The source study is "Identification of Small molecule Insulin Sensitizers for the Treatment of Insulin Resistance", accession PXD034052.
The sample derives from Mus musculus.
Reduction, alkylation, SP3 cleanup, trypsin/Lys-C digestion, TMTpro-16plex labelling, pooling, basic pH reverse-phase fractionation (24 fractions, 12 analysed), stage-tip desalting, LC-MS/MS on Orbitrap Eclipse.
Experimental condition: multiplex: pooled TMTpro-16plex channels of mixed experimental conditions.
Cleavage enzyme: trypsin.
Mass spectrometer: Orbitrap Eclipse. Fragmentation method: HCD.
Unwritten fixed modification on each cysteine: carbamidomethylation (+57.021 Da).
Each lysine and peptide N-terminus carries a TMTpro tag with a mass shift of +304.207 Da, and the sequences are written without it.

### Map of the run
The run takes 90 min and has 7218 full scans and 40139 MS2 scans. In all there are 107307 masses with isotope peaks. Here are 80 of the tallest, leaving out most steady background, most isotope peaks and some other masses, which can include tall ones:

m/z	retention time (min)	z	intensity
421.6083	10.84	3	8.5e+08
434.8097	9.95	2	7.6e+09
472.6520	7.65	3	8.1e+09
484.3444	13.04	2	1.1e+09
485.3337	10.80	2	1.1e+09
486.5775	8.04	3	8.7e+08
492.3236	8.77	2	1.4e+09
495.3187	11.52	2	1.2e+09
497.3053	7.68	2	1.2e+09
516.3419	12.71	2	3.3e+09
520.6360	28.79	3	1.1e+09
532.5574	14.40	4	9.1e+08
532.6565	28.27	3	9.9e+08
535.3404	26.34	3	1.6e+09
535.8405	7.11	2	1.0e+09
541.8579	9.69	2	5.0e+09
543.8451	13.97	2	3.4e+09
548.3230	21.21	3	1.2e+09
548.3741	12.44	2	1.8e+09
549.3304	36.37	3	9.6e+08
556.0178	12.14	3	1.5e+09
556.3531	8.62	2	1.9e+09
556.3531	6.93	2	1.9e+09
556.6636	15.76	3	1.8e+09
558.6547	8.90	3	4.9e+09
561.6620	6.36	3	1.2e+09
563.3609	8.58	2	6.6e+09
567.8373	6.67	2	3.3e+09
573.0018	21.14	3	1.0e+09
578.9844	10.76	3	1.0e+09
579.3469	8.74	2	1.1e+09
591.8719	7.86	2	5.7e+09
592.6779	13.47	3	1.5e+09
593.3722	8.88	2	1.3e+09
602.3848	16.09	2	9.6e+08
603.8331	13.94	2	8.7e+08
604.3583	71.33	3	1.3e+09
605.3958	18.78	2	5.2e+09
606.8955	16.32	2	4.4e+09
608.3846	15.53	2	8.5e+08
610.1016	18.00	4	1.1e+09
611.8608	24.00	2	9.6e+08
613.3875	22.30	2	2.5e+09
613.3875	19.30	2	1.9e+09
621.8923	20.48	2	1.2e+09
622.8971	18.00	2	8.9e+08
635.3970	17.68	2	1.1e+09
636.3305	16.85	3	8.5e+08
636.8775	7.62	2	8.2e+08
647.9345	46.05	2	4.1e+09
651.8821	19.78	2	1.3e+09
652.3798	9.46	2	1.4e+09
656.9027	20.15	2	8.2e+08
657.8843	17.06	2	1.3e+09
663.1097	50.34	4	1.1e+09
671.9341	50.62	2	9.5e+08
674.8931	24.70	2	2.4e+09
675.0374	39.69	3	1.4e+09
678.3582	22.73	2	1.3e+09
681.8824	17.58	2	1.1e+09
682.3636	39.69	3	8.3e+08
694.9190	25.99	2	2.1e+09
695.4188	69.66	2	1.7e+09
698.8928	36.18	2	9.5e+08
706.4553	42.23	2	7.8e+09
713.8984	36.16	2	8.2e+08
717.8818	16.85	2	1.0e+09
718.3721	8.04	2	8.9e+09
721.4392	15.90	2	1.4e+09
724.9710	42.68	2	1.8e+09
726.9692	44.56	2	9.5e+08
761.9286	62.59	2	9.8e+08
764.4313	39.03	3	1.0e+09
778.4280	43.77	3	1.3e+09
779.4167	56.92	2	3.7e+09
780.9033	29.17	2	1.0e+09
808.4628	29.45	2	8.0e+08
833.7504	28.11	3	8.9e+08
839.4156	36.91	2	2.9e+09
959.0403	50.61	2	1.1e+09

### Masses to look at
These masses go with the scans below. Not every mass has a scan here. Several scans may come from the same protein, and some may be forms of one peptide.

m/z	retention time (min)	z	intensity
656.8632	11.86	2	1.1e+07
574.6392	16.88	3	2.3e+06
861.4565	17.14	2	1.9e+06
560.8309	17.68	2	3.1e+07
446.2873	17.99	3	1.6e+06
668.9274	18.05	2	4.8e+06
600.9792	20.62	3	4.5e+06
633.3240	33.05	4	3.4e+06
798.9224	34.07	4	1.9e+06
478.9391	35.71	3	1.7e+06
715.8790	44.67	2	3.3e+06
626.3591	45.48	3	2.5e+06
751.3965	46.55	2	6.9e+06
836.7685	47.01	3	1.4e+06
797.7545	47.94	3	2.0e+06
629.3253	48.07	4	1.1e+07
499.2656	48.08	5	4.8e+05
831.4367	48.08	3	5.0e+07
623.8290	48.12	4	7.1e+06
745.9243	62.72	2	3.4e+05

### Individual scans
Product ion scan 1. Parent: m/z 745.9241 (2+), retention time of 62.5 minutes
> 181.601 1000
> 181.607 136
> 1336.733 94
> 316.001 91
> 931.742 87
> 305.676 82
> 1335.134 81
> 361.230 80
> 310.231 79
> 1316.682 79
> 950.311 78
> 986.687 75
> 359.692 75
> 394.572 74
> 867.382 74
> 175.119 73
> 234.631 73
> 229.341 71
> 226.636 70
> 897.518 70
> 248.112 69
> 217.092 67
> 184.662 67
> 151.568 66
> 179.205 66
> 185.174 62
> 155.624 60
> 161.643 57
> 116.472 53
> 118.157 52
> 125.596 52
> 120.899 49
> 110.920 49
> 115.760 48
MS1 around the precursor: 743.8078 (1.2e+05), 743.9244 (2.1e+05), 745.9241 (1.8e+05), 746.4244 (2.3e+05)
Annotated peaks: none made
Suggested sequence: not identified

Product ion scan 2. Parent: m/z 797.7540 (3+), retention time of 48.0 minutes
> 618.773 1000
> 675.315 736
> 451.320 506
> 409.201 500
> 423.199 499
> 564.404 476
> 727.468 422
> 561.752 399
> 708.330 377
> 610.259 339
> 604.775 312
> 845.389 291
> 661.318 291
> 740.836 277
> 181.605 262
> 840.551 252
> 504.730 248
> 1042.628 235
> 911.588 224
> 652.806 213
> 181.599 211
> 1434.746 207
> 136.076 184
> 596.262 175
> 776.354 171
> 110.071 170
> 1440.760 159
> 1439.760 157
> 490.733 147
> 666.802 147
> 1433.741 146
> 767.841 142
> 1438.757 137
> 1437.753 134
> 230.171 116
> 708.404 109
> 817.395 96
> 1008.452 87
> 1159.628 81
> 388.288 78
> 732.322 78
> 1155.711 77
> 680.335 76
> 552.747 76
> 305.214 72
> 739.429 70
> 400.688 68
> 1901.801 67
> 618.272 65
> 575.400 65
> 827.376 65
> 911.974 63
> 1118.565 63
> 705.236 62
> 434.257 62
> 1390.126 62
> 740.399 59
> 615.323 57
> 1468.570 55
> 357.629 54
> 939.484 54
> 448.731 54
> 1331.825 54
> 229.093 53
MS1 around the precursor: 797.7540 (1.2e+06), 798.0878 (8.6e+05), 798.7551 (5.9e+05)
Annotated peaks:
y1	451.320
y2	564.404
y3	727.468
y4	840.551
y5	911.588
y6	1042.628
y7	1155.711
b1	434.257
b3	708.330
b4	845.389
b4(2+)	423.199
b5	1008.452
b5(2+)	504.730
b6(2+)	561.752
b7(2+)	618.773
b8(2+)	675.315
b9(2+)	740.836
b10(2+)	776.354
b4-H2O	827.376
b6-H2O(2+)	552.747
b7-NH3(2+)	610.259
b8-NH3(2+)	666.802
b9-NH3(2+)	732.322
b10-NH3(2+)	767.841
a3	680.335
a4	817.395
int NN	229.093
imm H	110.071
imm Y	136.076
whole tag	305.214
Suggested sequence: ECNHYNNIMALYLK
Posterior probability: 99%
Protein: DNA damage-binding protein 1 (Ddb1, Q3U1J4)

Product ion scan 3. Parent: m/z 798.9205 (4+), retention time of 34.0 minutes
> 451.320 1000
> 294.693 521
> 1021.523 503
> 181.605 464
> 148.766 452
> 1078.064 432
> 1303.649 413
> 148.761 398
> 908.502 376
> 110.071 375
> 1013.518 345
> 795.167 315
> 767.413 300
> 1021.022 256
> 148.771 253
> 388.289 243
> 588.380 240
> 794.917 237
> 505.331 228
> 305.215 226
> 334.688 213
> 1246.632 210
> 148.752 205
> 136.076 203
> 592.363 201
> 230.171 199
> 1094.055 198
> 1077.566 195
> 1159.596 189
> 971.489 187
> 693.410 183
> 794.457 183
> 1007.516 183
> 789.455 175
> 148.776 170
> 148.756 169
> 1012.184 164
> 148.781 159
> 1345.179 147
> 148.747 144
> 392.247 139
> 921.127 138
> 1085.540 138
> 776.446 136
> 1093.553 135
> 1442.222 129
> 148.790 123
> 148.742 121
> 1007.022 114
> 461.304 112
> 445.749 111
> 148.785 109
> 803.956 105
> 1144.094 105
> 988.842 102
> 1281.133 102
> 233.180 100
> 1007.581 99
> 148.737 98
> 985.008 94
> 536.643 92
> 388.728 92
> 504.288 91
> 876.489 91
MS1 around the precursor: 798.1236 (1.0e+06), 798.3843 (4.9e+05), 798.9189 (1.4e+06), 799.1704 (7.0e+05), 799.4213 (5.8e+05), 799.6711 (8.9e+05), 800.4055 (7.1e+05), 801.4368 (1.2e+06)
Annotated peaks:
y1	451.320
y2	588.380
y2(2+)	294.693
y4	789.455
y5	876.489
y16(2+)	1093.553
b1	392.247
b2	505.331
b3	592.363
b4	693.410
b5	794.457
b6	908.502
b15(2+)	971.489
b16(2+)	1021.022
b17(2+)	1077.566
b5-H2O	776.446
imm H	110.071
imm Y	136.076
whole tag	305.215
b16(2+) iso1	1021.523
b17(2+) iso1	1078.064
y16(2+) iso1	1094.055
Suggested sequence: SLSTTNVFACSDRPTVIYSSNHK
Posterior probability: 99%
Protein: DNA damage-binding protein 1 (Ddb1, Q3U1J4)

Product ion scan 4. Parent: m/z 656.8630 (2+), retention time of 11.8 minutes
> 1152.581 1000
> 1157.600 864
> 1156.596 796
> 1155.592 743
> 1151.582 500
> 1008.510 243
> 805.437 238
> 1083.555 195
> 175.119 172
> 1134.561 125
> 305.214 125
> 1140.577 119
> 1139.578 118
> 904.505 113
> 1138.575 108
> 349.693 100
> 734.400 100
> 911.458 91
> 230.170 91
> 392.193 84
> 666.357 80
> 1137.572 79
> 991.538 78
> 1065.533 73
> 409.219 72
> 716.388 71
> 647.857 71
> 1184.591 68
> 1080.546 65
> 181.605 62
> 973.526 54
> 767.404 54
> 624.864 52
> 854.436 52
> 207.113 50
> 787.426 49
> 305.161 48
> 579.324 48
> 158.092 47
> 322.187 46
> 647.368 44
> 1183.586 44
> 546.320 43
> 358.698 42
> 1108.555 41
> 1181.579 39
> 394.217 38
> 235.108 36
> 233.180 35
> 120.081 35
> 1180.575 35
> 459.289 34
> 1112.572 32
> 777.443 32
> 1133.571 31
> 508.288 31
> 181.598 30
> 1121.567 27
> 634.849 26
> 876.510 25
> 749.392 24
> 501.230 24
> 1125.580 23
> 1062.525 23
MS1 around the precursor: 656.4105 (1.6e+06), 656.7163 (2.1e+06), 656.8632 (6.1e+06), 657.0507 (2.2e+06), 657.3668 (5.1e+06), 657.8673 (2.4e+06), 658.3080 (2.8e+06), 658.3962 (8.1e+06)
Annotated peaks:
y1	175.119
y2	322.187
y3	409.219
y4	508.288
y5	579.324
y6	666.357
y7	767.404
y8	854.436
y9	911.458
b2	459.289
b3	546.320
b4	647.368
b5	734.400
b6	805.437
b7	904.505
b8	991.538
y1-NH3	158.092
y2-NH3	305.161
y3-NH3	392.193
y7-H2O	749.392
b5-H2O	716.388
b6-H2O	787.426
b8-H2O	973.526
a6	777.443
a7	876.510
parent-H2O(2+)	647.857
imm F	120.081
whole tag	305.214
Suggested sequence: PGSTSAVSFR
Posterior probability: 99%
Protein: Vesicle-associated membrane protein-associated protein A (Vapa, Q9WV55)

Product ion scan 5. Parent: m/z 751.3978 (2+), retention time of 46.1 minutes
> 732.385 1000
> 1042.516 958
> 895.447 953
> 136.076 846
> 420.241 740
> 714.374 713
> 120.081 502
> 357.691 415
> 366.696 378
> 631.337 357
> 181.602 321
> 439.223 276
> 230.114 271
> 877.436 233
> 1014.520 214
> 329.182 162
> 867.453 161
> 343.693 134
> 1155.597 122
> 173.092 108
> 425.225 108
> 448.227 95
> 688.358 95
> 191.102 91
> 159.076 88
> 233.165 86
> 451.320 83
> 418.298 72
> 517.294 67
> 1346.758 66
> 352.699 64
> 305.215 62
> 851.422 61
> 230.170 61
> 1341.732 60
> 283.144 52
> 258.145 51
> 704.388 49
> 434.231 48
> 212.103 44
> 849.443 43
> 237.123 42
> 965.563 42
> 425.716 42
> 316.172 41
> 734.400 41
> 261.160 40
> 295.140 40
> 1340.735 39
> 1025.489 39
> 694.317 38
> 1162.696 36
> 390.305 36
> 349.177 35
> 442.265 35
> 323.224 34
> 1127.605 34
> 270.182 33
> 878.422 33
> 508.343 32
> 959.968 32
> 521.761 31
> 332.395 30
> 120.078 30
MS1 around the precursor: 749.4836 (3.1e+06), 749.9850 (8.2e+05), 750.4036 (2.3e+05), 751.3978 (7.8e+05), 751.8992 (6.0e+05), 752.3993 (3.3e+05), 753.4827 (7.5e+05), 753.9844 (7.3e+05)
Annotated peaks:
y2	191.102
b1	420.241
b2	517.294
b3	631.337
b4	732.385
b5	895.447
b6	1042.516
b7	1155.597
y2-H2O	173.092
y3-H2O	230.114
y4-H2O	329.182
y5-H2O	442.265
b4-H2O	714.374
b5-H2O	877.436
b5-NH3	878.422
b6-NH3	1025.489
a4	704.388
a5	867.453
a6	1014.520
a7	1127.605
int GT	159.076
int PN	212.103
int FI-CO	233.165
int VGT	258.145
int FI	261.160
int IVG	270.182
imm F	120.081
imm Y	136.076
whole tag	305.215
Suggested sequence: DPNTYFIVGTA
Posterior probability: 99%
Protein: DNA damage-binding protein 1 (Ddb1, Q3U1J4)

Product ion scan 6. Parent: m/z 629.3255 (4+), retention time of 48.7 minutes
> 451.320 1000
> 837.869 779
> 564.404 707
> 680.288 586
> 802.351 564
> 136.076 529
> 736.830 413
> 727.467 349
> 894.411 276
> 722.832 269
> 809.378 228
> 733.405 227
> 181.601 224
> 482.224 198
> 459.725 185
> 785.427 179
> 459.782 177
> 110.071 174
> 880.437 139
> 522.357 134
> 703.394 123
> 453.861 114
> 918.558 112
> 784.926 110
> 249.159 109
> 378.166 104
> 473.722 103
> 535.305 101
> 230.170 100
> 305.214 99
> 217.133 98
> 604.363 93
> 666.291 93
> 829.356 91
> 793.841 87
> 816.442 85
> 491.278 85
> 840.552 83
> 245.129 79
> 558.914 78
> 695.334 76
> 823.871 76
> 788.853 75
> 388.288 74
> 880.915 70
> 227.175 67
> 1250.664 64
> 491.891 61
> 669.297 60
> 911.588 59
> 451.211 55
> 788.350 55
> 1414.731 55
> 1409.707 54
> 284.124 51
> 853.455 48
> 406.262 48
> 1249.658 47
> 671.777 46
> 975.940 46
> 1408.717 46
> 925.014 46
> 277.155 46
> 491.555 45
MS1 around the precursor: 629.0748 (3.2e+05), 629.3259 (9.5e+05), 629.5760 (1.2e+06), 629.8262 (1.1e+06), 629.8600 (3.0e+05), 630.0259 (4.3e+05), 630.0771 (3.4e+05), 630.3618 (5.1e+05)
Annotated peaks: none made
Suggested sequence: no reliable match

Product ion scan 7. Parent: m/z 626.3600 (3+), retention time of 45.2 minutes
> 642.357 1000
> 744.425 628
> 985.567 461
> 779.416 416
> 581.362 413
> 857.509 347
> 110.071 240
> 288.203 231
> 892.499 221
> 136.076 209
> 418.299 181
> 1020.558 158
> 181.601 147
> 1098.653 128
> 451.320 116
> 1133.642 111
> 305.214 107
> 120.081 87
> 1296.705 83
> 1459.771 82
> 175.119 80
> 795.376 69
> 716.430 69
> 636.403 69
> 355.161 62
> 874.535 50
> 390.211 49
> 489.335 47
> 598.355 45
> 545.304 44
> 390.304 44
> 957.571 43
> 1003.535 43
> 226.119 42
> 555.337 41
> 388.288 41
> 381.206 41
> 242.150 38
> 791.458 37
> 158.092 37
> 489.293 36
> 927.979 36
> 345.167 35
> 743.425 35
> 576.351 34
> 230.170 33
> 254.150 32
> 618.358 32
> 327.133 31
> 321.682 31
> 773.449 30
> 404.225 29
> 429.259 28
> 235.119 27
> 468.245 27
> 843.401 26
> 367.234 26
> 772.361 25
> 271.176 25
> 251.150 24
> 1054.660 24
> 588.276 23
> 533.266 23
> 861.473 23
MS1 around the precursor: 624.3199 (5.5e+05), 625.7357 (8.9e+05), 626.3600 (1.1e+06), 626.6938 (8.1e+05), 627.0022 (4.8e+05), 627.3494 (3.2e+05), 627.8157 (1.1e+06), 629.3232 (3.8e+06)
Annotated peaks:
y1	175.119
y2	288.203
y4	545.304
y5	642.357
y5(2+)	321.682
y6	779.416
y6(2+)	390.211
y7	892.499
y8	1020.558
y9	1133.642
y10	1296.705
y11	1459.771
b1	418.299
b2	581.362
b3	744.425
b4	857.509
b5	985.567
b6	1098.653
b7(2+)	618.358
y1-NH3	158.092
y2-NH3	271.176
y6-H2O(2+)	381.206
y8-NH3	1003.535
a1	390.304
a3	716.430
a5	957.571
int PQ	226.119
int HP	235.119
int LQ	242.150
int IH	251.150
int YY	327.133
int PQE	355.161
int PQEL	468.245
imm H	110.071
imm Y	136.076
whole tag	305.214
Suggested sequence: LYYLQIHPQELR
Posterior probability: 99%
Protein: DNA damage-binding protein 1 (Ddb1, Q3U1J4)

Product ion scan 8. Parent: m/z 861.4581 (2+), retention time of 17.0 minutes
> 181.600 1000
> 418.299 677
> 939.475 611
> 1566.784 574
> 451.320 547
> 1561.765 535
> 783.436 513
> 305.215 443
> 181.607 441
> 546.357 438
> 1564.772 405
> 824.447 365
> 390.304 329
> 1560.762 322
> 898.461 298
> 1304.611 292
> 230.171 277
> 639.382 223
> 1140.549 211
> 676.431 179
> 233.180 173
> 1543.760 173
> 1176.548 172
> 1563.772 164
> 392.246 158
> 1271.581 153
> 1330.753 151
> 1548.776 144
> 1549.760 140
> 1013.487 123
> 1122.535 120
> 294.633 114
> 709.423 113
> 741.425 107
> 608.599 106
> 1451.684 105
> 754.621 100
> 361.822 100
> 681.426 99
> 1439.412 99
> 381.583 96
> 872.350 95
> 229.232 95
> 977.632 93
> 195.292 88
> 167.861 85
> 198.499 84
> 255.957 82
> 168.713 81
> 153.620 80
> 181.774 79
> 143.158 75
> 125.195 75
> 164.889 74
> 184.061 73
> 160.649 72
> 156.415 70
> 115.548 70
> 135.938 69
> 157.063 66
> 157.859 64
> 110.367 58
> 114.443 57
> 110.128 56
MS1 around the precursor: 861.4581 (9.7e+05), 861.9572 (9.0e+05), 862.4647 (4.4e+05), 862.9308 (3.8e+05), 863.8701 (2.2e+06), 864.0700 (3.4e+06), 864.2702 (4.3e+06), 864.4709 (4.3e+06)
Annotated peaks:
y1	451.320
y3	639.382
y5	783.436
y6	898.461
y7	1013.487
y8	1176.548
y9	1304.611
b1	418.299
b2	546.357
b3	709.423
b4	824.447
b5	939.475
b8	1140.549
b9	1271.581
b8-H2O	1122.535
a1	390.304
a3	681.426
whole tag	305.215
Suggested sequence: LQYDDGSGMK
Posterior probability: 99%
Protein: DNA damage-binding protein 1 (Ddb1, Q3U1J4)

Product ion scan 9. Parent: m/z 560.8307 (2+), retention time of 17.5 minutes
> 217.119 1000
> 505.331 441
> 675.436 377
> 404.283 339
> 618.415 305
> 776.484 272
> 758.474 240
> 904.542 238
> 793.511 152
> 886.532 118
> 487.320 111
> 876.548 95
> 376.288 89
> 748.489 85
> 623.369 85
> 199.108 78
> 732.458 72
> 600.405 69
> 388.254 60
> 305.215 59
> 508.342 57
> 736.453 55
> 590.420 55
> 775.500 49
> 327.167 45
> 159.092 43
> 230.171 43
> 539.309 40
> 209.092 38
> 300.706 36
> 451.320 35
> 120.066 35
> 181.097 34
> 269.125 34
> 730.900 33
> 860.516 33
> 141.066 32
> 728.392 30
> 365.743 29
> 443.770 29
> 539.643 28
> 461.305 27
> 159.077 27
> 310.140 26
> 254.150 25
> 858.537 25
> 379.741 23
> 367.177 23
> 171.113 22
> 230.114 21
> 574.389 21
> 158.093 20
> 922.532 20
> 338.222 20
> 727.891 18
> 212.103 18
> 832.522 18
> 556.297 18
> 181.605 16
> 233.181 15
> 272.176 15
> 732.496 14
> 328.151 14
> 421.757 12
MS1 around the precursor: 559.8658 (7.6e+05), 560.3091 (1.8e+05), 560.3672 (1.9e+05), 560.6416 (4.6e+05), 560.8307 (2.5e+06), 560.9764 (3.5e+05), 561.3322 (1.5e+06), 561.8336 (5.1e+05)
Annotated peaks:
y1	120.066
y2	217.119
b1	404.283
b2	505.331
b3	618.415
b4	675.436
b5	776.484
b6	904.542
y2-H2O	199.108
y3-H2O	327.167
y3-NH3	328.151
b2-H2O	487.320
b3-H2O	600.405
b5-H2O	758.474
b6-H2O	886.532
a1	376.288
a3	590.420
a5	748.489
a6	876.548
int GT-H2O	141.066
int GT	159.077
int LG	171.113
int TQ-H2O	212.103
int TQ	230.114
whole tag	305.215
Suggested sequence: VTLGTQPT
Posterior probability: 99%
Protein: DNA damage-binding protein 1 (Ddb1, Q3U1J4)

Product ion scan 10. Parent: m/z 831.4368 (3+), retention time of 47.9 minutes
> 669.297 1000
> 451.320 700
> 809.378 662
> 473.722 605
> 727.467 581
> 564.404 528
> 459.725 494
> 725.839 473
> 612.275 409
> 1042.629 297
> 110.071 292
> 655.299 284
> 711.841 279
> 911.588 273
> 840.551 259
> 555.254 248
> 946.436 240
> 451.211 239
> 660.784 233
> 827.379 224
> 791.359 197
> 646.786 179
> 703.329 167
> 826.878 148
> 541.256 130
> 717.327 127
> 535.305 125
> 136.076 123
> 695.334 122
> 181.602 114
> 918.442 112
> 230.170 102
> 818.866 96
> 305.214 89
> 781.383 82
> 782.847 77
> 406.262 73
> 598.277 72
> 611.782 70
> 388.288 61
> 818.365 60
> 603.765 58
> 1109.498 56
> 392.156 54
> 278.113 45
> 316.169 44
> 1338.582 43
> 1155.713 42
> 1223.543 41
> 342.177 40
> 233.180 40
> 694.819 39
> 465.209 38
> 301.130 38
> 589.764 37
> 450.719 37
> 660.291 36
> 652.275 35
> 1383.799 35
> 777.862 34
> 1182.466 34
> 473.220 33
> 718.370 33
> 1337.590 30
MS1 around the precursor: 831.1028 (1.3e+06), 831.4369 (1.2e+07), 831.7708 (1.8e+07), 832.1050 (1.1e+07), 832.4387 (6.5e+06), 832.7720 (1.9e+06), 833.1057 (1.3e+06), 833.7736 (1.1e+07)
Relative to scan 2, the neutral mass is about 101.05 Da heavier. Shared peaks include scan 2's y1, y2, y3, y4, y5, y6 and y7. Shifted by that mass, divided by the ion's charge: that scan's b1 to 535.305 (b2 here), b3 to 809.378 (b4 here), b4 to 946.436 (b5 here), b4(2+) to 473.722 (b5(2+) here), b5 to 1109.498 (b6 here).
Annotated peaks:
y1	451.320
y2	564.404
y3	727.467
y4	840.551
y5	911.588
y6	1042.629
y7	1155.713
y9	1383.799
b1	406.262
b2	535.305
b3	695.334
b4	809.378
b5	946.436
b5(2+)	473.722
b6	1109.498
b6(2+)	555.254
b7	1223.543
b7(2+)	612.275
b8	1337.590
b8(2+)	669.297
b9(2+)	725.839
b10(2+)	791.359
b11(2+)	826.878
b5-NH3(2+)	465.209
b7-NH3(2+)	603.765
b8-H2O(2+)	660.291
b8-NH3(2+)	660.784
b9-NH3(2+)	717.327
b10-NH3(2+)	782.847
b11-NH3(2+)	818.365
a4	781.383
a5	918.442
int YN	278.113
int HY	301.130
int IMA	316.169
int NNI	342.177
int YNN	392.156
int NNIM	473.220
imm H	110.071
imm Y	136.076
whole tag	305.214
b11-NH3(2+) iso1	818.866
b11(2+) iso1	827.379
b8 iso1	1338.582
Suggested sequence: TECNHYNNIMALYLK
Posterior probability: 99%
Protein: DNA damage-binding protein 1 (Ddb1, Q3U1J4)

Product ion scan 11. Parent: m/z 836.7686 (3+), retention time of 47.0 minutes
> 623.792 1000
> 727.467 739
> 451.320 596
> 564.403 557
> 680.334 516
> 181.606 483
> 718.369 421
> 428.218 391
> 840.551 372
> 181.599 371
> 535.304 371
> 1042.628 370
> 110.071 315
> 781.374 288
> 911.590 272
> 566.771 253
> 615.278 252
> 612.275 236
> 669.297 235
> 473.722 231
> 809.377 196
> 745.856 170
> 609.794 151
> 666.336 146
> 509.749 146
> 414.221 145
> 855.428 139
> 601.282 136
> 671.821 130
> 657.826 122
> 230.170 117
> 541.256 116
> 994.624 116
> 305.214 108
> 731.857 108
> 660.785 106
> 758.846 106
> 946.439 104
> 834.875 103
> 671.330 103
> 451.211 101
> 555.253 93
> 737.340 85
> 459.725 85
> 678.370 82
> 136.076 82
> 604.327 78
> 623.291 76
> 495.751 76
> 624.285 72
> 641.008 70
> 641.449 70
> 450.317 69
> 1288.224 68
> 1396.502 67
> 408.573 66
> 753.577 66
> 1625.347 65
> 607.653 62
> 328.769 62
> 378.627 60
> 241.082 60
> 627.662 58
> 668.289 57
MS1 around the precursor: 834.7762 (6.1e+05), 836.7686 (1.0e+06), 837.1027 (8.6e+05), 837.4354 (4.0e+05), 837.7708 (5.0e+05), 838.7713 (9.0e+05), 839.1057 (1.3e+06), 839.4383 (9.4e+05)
Compared with scan 10, the neutral mass is about 16.00 Da heavier. The peaks in common include scan 10's b6(2+), b7(2+), b8(2+), y1, y2, y3, y4 and y5. Moved by the same mass, divided by the ion's charge: that scan's b11(2+) to 834.875.
Annotated peaks:
y1	451.320
y2	564.403
y3	727.467
y4	840.551
y5	911.590
b2	535.304
b4	809.377
b5	946.439
b5(2+)	473.722
b6(2+)	555.253
b7(2+)	612.275
b8(2+)	669.297
b11(2+)	834.875
y6-CH4SO	994.624
b8-NH3(2+)	660.785
imm H	110.071
imm Y	136.076
whole tag	305.214
Suggested sequence: TECNHYNNIM(ox)ALYLK
Posterior probability: 99%
Protein: DNA damage-binding protein 1 (Ddb1, Q3U1J4)

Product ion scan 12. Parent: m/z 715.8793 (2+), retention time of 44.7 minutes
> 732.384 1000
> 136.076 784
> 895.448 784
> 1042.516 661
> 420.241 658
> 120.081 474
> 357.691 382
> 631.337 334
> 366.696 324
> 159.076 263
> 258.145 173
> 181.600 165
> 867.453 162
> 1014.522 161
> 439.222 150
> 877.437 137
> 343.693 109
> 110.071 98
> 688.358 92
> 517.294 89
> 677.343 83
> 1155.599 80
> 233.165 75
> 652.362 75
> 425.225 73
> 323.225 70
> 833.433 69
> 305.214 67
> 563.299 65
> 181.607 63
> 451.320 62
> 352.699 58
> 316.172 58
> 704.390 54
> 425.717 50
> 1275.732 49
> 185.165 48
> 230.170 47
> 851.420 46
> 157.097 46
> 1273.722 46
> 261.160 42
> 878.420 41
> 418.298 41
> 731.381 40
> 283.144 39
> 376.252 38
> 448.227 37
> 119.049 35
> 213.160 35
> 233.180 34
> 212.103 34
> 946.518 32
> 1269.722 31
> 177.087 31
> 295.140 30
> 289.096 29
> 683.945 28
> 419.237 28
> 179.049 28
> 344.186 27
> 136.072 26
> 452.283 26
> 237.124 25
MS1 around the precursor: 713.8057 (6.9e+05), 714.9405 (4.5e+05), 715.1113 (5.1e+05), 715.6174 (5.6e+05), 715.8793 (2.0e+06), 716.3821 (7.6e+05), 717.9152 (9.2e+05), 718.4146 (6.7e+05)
Relative to scan 5, the neutral mass is about 71.04 Da lighter. Recurring here: that scan's b1, b2, b3, b4, b5, b6 and b7.
Annotated peaks:
y2	177.087
b1	420.241
b2	517.294
b3	631.337
b4	732.384
b5	895.448
b6	1042.516
b7	1155.599
y2-H2O	159.076
y3-H2O	258.145
b5-H2O	877.437
b5-NH3	878.420
a4	704.390
a5	867.453
a6	1014.522
int VG	157.097
int IV-CO	185.165
int PN	212.103
int IV	213.160
int FI-CO	233.165
int FI	261.160
imm F	120.081
imm Y	136.076
whole tag	305.214
Suggested sequence: DPNTYFIVGT
Posterior probability: 99%
Protein: DNA damage-binding protein 1 (Ddb1, Q3U1J4)

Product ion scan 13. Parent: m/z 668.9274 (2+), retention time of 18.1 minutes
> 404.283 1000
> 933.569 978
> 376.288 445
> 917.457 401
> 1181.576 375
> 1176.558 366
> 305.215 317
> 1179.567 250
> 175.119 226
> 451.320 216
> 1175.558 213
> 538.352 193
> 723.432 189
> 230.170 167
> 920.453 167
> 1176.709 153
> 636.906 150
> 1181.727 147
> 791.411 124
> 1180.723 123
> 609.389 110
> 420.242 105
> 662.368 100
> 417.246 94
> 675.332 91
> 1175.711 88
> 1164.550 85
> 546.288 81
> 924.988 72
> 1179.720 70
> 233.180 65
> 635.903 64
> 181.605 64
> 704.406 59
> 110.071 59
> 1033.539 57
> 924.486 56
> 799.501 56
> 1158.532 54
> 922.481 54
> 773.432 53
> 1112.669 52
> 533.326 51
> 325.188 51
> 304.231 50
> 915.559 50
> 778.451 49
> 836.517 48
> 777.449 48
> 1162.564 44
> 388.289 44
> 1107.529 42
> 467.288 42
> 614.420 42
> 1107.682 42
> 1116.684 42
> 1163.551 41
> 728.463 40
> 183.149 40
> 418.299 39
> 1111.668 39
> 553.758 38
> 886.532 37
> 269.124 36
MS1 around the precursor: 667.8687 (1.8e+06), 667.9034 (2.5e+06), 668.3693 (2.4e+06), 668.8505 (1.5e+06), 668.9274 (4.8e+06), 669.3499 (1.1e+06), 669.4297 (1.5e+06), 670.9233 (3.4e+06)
Annotated peaks:
y1	451.320
y2	538.352
y3	609.389
y4	723.432
y5	836.517
y6	933.569
y6(2+)	467.288
b1	404.283
b3	614.420
b4	728.463
b5	799.501
b6	886.532
y6-H2O	915.559
a1	376.288
int PLN	325.188
whole tag	305.215
Suggested sequence: VPLNASK
Posterior probability: 99%
Protein: Vesicle-associated membrane protein-associated protein A (Vapa, Q9WV55)

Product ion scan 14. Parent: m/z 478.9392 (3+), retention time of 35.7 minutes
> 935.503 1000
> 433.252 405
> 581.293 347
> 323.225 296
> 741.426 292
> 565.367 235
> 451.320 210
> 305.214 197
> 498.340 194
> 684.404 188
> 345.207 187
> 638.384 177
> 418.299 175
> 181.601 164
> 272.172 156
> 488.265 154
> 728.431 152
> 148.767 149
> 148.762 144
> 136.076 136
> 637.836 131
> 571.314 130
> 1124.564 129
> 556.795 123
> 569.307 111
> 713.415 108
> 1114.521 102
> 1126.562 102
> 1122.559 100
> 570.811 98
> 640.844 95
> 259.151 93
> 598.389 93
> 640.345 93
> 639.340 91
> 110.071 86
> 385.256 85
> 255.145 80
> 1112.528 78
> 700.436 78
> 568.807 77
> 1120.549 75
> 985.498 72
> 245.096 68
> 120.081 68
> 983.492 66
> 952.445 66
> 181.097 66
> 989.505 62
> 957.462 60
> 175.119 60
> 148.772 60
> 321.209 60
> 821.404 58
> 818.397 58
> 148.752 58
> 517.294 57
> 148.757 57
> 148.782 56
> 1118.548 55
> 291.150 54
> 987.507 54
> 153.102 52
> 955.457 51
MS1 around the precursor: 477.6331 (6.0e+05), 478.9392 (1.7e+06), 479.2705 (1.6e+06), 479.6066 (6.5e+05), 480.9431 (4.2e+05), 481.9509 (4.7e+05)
Annotated peaks:
y1	175.119
y2	272.172
y3	385.256
y4	498.340
y6	684.404
y7	741.426
b2	581.293
y2-NH3	255.145
b2-CH4SO	517.294
whole tag	305.214
Suggested sequence: EM(ox)LGGEIIPR
Posterior probability: 99%
Protein: DNA damage-binding protein 1 (Ddb1, Q3U1J4)

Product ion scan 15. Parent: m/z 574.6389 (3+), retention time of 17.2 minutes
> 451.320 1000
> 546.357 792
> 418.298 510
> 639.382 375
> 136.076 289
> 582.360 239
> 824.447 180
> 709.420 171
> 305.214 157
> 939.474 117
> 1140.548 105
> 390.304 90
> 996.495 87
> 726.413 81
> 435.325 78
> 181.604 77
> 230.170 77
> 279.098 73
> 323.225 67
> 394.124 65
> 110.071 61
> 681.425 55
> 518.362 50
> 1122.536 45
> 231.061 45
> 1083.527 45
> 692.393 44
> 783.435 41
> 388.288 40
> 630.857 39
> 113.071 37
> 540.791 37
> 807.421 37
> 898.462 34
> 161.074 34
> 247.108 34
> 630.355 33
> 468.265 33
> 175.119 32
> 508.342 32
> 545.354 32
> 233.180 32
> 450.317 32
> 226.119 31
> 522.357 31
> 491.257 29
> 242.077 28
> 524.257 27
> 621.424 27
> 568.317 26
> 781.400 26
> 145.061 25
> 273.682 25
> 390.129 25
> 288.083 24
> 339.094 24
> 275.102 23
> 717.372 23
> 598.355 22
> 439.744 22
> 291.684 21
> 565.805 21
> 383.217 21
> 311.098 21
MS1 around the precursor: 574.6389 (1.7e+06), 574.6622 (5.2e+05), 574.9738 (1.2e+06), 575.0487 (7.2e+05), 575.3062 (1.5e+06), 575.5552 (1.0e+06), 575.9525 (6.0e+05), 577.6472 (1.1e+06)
The same neutral mass as scan 8, at another charge and at about the same time. Recurring here: that scan's b3, b4, b5, b8, y1, y3, y5 and y6.
Annotated peaks:
y1	451.320
y2	582.360
y2(2+)	291.684
y3	639.382
y4	726.413
y5	783.435
y6	898.462
b1	418.298
b2	546.357
b3	709.420
b4	824.447
b5	939.474
b6	996.495
b7	1083.527
b8	1140.548
y5-H2O(2+)	383.217
b3-NH3	692.393
b4-NH3	807.421
b8-H2O	1122.536
a1	390.304
a2	518.362
a3	681.425
int GS	145.061
int DD	231.061
int YD	279.098
int DDG	288.083
int YDD	394.124
imm Y	136.076
whole tag	305.214
Suggested sequence: LQYDDGSGMK
Posterior probability: 99%
Protein: DNA damage-binding protein 1 (Ddb1, Q3U1J4)

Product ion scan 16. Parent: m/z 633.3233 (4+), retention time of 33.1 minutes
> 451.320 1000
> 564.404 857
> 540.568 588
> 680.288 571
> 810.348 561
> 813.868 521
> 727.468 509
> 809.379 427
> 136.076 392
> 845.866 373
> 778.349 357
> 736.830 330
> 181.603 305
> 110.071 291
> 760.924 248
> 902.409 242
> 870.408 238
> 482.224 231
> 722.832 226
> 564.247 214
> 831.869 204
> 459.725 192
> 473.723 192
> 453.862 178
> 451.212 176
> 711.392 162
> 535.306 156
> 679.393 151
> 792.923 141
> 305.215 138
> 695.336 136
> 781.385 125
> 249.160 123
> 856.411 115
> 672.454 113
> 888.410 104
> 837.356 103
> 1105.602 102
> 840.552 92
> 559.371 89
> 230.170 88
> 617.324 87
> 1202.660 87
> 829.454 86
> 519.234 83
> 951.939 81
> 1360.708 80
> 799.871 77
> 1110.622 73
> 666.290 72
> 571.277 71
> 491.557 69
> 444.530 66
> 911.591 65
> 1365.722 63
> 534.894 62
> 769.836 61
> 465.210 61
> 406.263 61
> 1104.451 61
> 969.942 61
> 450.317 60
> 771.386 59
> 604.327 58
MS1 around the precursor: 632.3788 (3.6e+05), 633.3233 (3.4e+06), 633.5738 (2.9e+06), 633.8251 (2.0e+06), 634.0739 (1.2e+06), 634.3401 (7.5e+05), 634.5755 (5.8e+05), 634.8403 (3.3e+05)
Annotated peaks: none made
Suggested sequence: not identified

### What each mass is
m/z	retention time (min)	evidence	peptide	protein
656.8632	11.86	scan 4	PGSTSAVSFR	Vapa
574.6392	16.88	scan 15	LQYDDGSGMK	Ddb1
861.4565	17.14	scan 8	LQYDDGSGMK	Ddb1
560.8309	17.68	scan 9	VTLGTQPT	Ddb1
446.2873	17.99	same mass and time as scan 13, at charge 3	VPLNASK	Vapa
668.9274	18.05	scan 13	VPLNASK	Vapa
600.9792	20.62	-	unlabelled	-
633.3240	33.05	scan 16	unlabelled	-
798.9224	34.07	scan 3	SLSTTNVFACSDRPTVIYSSNHK	Ddb1
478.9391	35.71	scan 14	EM(ox)LGGEIIPR	Ddb1
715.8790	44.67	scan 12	DPNTYFIVGT	Ddb1
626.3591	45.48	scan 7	LYYLQIHPQELR	Ddb1
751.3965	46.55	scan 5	DPNTYFIVGTA	Ddb1
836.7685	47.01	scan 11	TECNHYNNIM(ox)ALYLK	Ddb1
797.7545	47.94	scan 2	ECNHYNNIMALYLK	Ddb1
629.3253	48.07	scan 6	unlabelled	-
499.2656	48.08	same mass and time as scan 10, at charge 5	TECNHYNNIMALYLK	Ddb1
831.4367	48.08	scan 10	TECNHYNNIMALYLK	Ddb1
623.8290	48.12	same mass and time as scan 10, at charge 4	TECNHYNNIMALYLK	Ddb1
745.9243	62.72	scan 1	unlabelled	-

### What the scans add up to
- Scans 2, 3, 5, 7, 8, 9, 10, 11, 12, 14 and 15: 9 peptides of DNA damage-binding protein 1 (Ddb1, Q3U1J4). These scans cover residues 516-527, 580-589, 629-636, 643-665, 824-834, 901-915 and 1112-1121 of its 1140 residues.
- Scans 4 and 13: 2 peptides of Vesicle-associated membrane protein-associated protein A (Vapa, Q9WV55). These scans cover residues 148-154 and 212-221 of its 249 residues.